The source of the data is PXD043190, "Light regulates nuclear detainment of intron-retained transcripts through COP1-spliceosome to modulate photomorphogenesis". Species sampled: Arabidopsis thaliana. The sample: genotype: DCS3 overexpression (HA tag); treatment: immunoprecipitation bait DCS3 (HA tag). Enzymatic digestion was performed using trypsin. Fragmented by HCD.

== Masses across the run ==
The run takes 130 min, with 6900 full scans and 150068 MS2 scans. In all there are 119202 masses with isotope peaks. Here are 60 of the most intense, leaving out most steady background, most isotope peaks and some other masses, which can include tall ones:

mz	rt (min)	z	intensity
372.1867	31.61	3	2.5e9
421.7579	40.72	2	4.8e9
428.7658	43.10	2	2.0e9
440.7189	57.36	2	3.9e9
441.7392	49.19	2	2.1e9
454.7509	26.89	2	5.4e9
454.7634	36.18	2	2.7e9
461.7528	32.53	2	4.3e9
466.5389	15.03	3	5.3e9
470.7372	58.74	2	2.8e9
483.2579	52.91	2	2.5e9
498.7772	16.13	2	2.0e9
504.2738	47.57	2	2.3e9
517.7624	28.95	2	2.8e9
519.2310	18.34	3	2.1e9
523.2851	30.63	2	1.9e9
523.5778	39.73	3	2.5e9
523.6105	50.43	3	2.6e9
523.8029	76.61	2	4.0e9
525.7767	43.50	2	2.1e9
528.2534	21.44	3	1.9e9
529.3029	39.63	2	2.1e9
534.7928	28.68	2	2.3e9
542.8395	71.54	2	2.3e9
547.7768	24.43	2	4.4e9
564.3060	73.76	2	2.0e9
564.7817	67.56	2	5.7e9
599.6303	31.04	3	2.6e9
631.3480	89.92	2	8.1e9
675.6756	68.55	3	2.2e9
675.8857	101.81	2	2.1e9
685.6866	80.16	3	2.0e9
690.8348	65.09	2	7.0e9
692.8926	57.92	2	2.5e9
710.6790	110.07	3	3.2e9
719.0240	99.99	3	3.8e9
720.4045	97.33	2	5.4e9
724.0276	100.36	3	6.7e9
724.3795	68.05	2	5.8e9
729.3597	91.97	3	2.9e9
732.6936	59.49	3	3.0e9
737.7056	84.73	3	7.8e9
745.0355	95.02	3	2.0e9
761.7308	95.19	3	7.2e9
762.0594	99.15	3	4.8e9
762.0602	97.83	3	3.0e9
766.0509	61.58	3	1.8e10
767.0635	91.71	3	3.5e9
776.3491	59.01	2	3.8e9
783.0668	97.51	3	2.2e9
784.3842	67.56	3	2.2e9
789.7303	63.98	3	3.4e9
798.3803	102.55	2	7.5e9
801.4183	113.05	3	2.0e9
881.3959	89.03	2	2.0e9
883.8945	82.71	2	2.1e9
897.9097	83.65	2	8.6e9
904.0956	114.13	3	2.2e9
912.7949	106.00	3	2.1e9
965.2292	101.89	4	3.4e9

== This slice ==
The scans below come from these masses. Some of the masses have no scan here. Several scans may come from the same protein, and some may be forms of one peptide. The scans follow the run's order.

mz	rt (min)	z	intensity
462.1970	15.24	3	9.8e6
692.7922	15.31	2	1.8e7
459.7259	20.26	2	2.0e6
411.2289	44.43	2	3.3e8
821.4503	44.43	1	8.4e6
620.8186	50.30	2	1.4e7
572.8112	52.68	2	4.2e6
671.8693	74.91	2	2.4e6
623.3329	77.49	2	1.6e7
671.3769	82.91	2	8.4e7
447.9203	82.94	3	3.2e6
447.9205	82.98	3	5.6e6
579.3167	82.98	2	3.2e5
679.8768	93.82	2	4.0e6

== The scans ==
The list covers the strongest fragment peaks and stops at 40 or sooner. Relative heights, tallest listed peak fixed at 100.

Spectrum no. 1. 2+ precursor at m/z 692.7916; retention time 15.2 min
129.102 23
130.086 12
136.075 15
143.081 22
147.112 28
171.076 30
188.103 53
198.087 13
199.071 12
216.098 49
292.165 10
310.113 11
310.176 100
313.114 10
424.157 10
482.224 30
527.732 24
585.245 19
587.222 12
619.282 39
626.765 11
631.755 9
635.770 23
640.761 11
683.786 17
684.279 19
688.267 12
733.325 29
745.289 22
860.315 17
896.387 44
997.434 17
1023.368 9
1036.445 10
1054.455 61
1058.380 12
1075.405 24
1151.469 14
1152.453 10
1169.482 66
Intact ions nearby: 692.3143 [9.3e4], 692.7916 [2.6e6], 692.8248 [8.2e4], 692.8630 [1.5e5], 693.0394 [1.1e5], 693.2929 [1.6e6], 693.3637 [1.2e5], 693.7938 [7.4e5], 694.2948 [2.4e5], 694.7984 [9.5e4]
First choice: NTDGTYNHGDYK [99%]
Assigned peaks: 129.102 y1-H2O, 130.086 y1-NH3, 136.075 imm Y, 147.112 y1, 188.103 a2, 198.087 b2-H2O, 199.071 b2-NH3, 216.098 b2, 292.165 y2-H2O, 310.113 internal-HGD, 310.176 y2, 313.114 b3-H2O, 424.157 internal-NHGD, 482.224 y4, 527.732 y9^2+, 585.245 y10^2+, 619.282 y5, 626.765 y11-H2O^2+, 635.770 y11^2+, 683.786 prec-H2O^2+, 684.279 prec-NH3^2+, 733.325 y6, 896.387 y7, 997.434 y8, 1036.445 y9-H2O, 1054.455 y9, 1058.380 b10-NH3, 1075.405 b10, 1151.469 y10-H2O, 1152.453 y10-NH3, 1169.482 y10

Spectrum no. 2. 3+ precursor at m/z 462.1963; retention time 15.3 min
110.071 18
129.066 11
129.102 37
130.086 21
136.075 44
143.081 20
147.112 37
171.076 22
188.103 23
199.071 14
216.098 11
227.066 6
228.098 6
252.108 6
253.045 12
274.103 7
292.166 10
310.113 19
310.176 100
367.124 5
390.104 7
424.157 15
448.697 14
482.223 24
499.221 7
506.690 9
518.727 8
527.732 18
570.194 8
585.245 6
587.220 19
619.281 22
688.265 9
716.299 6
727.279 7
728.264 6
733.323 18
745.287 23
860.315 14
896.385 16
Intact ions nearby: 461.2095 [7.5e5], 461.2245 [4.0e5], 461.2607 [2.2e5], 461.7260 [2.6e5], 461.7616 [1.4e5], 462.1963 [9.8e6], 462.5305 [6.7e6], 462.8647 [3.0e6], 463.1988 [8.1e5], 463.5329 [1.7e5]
The same neutral mass as scan 1, in a different charge state and at about the same time. Shared peaks include that scan's y1, y2, y4, y5, y6, y7, y9^2+ and y10^2+.
First choice: NTDGTYNHGDYK [99%]
Assigned peaks: 110.071 imm H, 129.102 y1-H2O, 130.086 y1-NH3, 136.075 imm Y, 147.112 y1, 188.103 a2, 199.071 b2-NH3, 216.098 b2, 252.108 internal-NH, 274.103 internal-TDG, 292.166 y2-H2O, 310.113 internal-HGD, 310.176 y2, 424.157 internal-NHGD, 448.697 y7^2+, 482.223 y4, 499.221 y8^2+, 518.727 y9-H2O^2+, 527.732 y9^2+, 585.245 y10^2+, 619.281 y5, 716.299 y6-NH3, 733.323 y6, 896.385 y7

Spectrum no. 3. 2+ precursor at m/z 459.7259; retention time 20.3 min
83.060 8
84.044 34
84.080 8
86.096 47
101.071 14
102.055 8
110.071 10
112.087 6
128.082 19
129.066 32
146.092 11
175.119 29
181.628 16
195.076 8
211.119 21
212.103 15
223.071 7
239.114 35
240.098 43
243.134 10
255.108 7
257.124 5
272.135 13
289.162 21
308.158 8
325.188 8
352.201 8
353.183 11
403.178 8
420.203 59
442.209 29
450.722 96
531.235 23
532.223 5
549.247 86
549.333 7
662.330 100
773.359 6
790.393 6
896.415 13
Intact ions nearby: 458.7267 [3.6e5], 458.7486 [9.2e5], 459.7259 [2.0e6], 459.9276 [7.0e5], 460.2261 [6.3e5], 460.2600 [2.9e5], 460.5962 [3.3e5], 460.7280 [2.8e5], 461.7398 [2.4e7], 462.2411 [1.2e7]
First choice: QQLEMNR [99%]
Assigned peaks: 84.044 imm E-H2O, 86.096 imm L/I, 101.071 a1, 102.055 imm E, 112.087 imm R-NH3, 175.119 y1, 239.114 b2-H2O, 240.098 b2-NH3, 243.134 internal-LE, 257.124 b2, 272.135 y2-NH3, 289.162 y2, 352.201 b3-H2O, 353.183 b3-NH3, 403.178 y3-NH3, 420.203 y3, 450.722 prec-H2O^2+, 531.235 y4-H2O, 532.223 y4-NH3, 549.247 y4, 662.330 y5, 773.359 y6-NH3, 790.393 y6

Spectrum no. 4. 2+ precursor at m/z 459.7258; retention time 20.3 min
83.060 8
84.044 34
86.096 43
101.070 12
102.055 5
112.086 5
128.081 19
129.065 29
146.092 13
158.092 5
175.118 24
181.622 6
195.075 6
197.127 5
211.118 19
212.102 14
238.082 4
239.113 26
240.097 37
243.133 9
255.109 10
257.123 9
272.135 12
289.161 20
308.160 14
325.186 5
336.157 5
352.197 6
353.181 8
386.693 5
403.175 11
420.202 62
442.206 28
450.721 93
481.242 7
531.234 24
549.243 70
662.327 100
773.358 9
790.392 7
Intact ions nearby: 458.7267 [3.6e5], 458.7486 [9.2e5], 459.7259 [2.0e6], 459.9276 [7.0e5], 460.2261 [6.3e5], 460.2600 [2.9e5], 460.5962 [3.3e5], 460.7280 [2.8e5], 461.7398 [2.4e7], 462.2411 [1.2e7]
Same precursor as scan 3 and at about the same time. Shared peaks include scan 3's b2, y1, y2, y3, y4, y5 and y6.
First choice: QQLEMNR [99%]
Assigned peaks: 84.044 imm E-H2O, 86.096 imm L/I, 101.070 a1, 102.055 imm E, 112.086 imm R-NH3, 158.092 y1-NH3, 175.118 y1, 239.113 b2-H2O, 240.097 b2-NH3, 243.133 internal-LE, 257.123 b2, 272.135 y2-NH3, 289.161 y2, 352.197 b3-H2O, 353.181 b3-NH3, 386.693 y6-H2O^2+, 403.175 y3-NH3, 420.202 y3, 450.721 prec-H2O^2+, 481.242 b4-H2O, 531.234 y4-H2O, 549.243 y4, 662.327 y5, 773.358 y6-NH3, 790.392 y6

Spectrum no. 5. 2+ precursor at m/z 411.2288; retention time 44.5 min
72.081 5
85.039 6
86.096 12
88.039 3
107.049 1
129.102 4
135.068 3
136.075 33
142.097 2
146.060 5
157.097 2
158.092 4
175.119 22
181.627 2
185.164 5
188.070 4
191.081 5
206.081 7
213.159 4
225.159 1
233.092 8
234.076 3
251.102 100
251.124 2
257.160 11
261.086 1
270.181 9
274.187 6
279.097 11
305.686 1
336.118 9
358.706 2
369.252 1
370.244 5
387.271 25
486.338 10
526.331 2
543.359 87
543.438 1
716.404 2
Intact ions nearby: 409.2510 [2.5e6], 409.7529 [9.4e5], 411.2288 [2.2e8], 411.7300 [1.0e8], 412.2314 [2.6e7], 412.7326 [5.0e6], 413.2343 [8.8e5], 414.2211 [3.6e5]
First choice: DYGVIVR [99%]
Assigned peaks: 72.081 imm V, 86.096 imm L/I, 88.039 a1, 129.102 internal-GV-CO, 136.075 imm Y, 157.097 internal-GV, 158.092 y1-NH3, 175.119 y1, 185.164 internal-VI-CO, 213.159 internal-VI, 251.102 a2, 257.160 y2-NH3, 261.086 b2-H2O, 270.181 internal-GVI, 274.187 y2, 279.097 b2, 336.118 b3, 369.252 internal-GVIV, 370.244 y3-NH3, 387.271 y3, 486.338 y4, 526.331 y5-NH3, 543.359 y5

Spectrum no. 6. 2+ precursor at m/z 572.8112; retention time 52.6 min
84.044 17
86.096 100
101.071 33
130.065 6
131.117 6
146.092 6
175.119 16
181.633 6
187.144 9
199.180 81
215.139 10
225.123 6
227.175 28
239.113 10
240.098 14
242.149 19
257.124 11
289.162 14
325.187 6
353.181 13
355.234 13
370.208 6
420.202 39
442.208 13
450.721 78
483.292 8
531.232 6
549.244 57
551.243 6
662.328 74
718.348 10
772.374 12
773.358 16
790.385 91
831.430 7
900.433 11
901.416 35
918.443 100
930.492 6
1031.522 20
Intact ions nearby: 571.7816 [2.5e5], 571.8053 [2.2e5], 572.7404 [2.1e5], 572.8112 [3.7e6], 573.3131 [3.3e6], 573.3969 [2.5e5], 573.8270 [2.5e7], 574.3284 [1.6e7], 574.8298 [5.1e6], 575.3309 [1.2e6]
Compared with scan 3, the neutral mass is about 226.17 Da heavier. The peaks in common include that scan's y1, y2, y3, y4, y5 and y6. Moved by the same mass: scan 3's b2 to 483.292 (b4 here).
First choice: ILQQLEMNR [99%]
Assigned peaks: 84.044 imm E-H2O, 86.096 imm L/I, 101.071 imm Q, 175.119 y1, 199.180 a2, 227.175 b2, 242.149 internal-LQ, 257.124 internal-QQ, 289.162 y2, 355.234 b3, 370.208 internal-LQQ, 420.202 y3, 450.721 y7-H2O^2+, 483.292 b4, 531.232 y4-H2O, 549.244 y4, 662.328 y5, 772.374 y6-H2O, 773.358 y6-NH3, 790.385 y6, 900.433 y7-H2O, 901.416 y7-NH3, 918.443 y7, 1031.522 y8

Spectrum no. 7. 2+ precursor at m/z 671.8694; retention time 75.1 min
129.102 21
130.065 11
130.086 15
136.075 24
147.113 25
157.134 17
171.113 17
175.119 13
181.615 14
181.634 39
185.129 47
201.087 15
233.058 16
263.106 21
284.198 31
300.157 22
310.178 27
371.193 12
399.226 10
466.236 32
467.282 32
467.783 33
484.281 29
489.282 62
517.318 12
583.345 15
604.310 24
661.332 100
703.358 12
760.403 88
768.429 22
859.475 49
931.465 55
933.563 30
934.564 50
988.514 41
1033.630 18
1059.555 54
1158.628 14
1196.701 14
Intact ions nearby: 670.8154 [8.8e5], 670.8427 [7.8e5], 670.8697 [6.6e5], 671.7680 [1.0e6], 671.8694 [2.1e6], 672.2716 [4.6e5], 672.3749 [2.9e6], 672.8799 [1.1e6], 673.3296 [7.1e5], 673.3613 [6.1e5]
First choice: ALVAEVVGN[Deamidated]LSNR [95%]
Assigned peaks: 157.134 a2, 171.113 internal-VA, 175.119 y1, 185.129 b2, 201.087 internal-AE, 284.198 b3, 300.157 internal-VAE, 371.193 internal-VVGN[Deamidated], 399.226 internal-VAEV, 484.281 b5, 489.282 y4, 583.345 b6, 604.310 y5, 661.332 y6, 760.403 y7, 859.475 y8, 988.514 y9, 1059.555 y10, 1158.628 y11

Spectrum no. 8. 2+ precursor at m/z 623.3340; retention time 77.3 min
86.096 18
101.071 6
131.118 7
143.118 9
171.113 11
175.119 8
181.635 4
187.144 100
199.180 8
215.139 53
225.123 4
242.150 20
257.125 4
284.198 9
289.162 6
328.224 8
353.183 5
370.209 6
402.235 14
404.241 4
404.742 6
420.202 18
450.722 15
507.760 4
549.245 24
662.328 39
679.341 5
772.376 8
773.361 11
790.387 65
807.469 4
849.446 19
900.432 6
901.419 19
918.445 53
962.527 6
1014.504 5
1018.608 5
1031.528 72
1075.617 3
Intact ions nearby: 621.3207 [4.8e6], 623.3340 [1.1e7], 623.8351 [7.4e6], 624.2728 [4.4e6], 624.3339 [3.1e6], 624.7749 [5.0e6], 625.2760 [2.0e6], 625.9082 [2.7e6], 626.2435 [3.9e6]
Relative to scan 6, this peptide measures about 101.05 Da heavier. Recurring here: scan 6's y1, y2, y3, y4, y5, y6, y7 and y8. Moved by the same mass: scan 6's b2 to 328.224 (b3 here).
First choice: TILQQLEMNR [99%]
Assigned peaks: 86.096 imm L/I, 101.071 imm Q, 175.119 y1, 187.144 a2, 215.139 b2, 242.150 internal-LQ, 257.125 internal-QQ, 289.162 y2, 328.224 b3, 370.209 internal-LQQ, 420.202 y3, 450.722 y7-H2O^2+, 507.760 y8-NH3^2+, 549.245 y4, 662.328 y5, 772.376 y6-H2O, 773.361 y6-NH3, 790.387 y6, 900.432 y7-H2O, 901.419 y7-NH3, 918.445 y7, 1014.504 y8-NH3, 1031.528 y8

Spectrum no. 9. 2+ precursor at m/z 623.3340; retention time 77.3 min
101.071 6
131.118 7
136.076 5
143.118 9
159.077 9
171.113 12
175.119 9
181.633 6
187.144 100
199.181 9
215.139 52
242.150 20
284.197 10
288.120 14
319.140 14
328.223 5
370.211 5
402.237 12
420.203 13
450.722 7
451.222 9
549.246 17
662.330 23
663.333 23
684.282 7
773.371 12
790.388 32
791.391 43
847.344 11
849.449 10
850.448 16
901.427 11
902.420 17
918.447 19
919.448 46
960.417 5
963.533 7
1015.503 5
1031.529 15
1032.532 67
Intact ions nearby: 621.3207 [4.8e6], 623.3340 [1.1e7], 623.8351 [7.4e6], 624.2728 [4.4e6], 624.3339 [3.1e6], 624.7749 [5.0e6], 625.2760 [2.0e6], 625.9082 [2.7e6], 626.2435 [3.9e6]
The same precursor as scan 8 and at about the same time. Recurring here: scan 8's b3, y1, y3, y4, y5, y6, y7 and y8.
First choice: TILQQLEMNR [99%]
Assigned peaks: 101.071 imm Q, 175.119 y1, 187.144 a2, 215.139 b2, 242.150 internal-LQ, 328.223 b3, 370.211 internal-LQQ, 420.203 y3, 450.722 y7-H2O^2+, 549.246 y4, 662.330 y5, 790.388 y6, 901.427 y7-NH3, 918.447 y7, 1031.529 y8

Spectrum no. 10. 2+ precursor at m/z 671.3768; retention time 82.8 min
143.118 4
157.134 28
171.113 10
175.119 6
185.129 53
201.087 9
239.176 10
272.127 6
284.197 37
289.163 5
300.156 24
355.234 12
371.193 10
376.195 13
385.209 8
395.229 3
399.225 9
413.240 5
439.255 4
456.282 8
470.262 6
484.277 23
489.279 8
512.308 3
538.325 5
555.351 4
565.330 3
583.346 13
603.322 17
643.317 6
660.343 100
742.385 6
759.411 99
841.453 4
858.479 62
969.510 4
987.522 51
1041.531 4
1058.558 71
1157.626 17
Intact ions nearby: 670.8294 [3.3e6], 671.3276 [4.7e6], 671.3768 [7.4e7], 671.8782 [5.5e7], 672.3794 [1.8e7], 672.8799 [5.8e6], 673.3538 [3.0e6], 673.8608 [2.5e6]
Relative to scan 7, the neutral mass is about 0.99 Da lighter. Recurring here: that scan's b2, b3, b5, b6, y1 and y4. Shifted by that mass: that scan's y5 to 603.322, y6 to 660.343, y7 to 759.411, y8 to 858.479, y9 to 987.522.
First choice: ALVAEVVGNLSNR [99%]
Assigned peaks: 143.118 internal-VA-CO, 157.134 a2, 171.113 internal-VA, 175.119 y1, 185.129 b2, 201.087 internal-AE, 284.197 b3, 289.163 y2, 300.156 internal-VAE, 355.234 b4, 376.195 y3, 385.209 internal-EVVG, 399.225 internal-VAEV, 413.240 internal-LVAE, 456.282 a5, 484.277 b5, 489.279 y4, 555.351 a6, 565.330 b6-H2O, 583.346 b6, 603.322 y5, 643.317 y6-NH3, 660.343 y6, 742.385 y7-NH3, 759.411 y7, 841.453 y8-NH3, 858.479 y8, 969.510 y9-H2O, 987.522 y9, 1041.531 y10-NH3, 1058.558 y10, 1157.626 y11

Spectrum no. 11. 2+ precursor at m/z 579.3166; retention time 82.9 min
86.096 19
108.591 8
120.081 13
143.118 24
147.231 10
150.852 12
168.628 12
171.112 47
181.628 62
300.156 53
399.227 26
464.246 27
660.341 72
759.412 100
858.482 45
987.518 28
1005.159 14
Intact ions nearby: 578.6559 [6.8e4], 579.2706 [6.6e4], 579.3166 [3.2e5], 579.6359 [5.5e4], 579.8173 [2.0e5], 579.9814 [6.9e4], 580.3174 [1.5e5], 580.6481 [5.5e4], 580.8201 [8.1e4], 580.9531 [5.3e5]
Against scan 10, this peptide measures about 184.12 Da lighter. Recurring here: scan 10's y6, y7, y8 and y9. Shifted by that mass: that scan's b4 to 171.112 (b2 here), b5 to 300.156 (b3 here), b6 to 399.227 (b4 here).
First choice: VAEVVGNLSNR [90%]
Assigned peaks: 86.096 imm L/I, 143.118 a2, 171.112 b2, 300.156 b3, 399.227 b4, 660.341 y6, 759.412 y7, 858.482 y8, 987.518 y9

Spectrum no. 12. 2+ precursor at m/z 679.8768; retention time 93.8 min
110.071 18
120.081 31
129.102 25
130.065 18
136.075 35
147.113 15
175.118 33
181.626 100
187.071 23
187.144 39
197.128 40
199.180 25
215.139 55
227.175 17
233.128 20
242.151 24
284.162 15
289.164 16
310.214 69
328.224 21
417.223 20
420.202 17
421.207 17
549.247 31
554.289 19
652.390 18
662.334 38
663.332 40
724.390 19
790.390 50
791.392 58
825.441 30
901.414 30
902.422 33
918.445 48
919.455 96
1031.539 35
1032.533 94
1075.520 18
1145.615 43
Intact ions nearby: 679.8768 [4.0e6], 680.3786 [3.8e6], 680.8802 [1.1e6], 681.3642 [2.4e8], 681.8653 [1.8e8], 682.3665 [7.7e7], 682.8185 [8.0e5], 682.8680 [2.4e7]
Compared with scan 8, this peptide measures about 113.09 Da heavier. The peaks in common include that scan's y1, y2, y3, y4, y5, y6, y7 and y8. Moved by the same mass: that scan's b2 to 328.224 (b3 here).
First choice: LTILQQLEMNR [99%]
Assigned peaks: 175.118 y1, 187.144 a2, 197.128 b2-H2O, 215.139 b2, 289.164 y2, 310.214 b3-H2O, 328.224 b3, 420.202 y3, 549.247 y4, 662.334 y5, 790.390 y6, 901.414 y7-NH3, 902.422 y7-NH3 isotope, 918.445 y7, 1031.539 y8

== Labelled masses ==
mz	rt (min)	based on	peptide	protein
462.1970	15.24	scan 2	NTDGTYNHGDYK	BRR2A
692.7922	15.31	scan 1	NTDGTYNHGDYK	BRR2A
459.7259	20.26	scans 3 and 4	QQLEMNR	BRR2A
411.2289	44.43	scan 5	DYGVIVR	BRR2A
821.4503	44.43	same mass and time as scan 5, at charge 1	DYGVIVR	BRR2A
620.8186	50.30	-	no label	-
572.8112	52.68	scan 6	ILQQLEMNR	BRR2A
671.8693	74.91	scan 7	ALVAEVVGN[Deamidated]LSNR	BRR2A
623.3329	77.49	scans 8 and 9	TILQQLEMNR	BRR2A
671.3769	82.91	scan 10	ALVAEVVGNLSNR	BRR2A
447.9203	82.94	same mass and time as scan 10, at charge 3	ALVAEVVGNLSNR	BRR2A
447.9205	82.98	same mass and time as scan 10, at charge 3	ALVAEVVGNLSNR	BRR2A
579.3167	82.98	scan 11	VAEVVGNLSNR	BRR2A
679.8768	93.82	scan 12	LTILQQLEMNR	BRR2A

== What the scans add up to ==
- Scans 1, 2, 3, 4, 5, 6, 7, 8, 9, 10, 11 and 12: 8 peptides of DExH-box ATP-dependent RNA helicase DExH12 (BRR2A, Q9SYP1). These scans cover residues 539-561, 570-582 and 585-591 of its 2171 residues.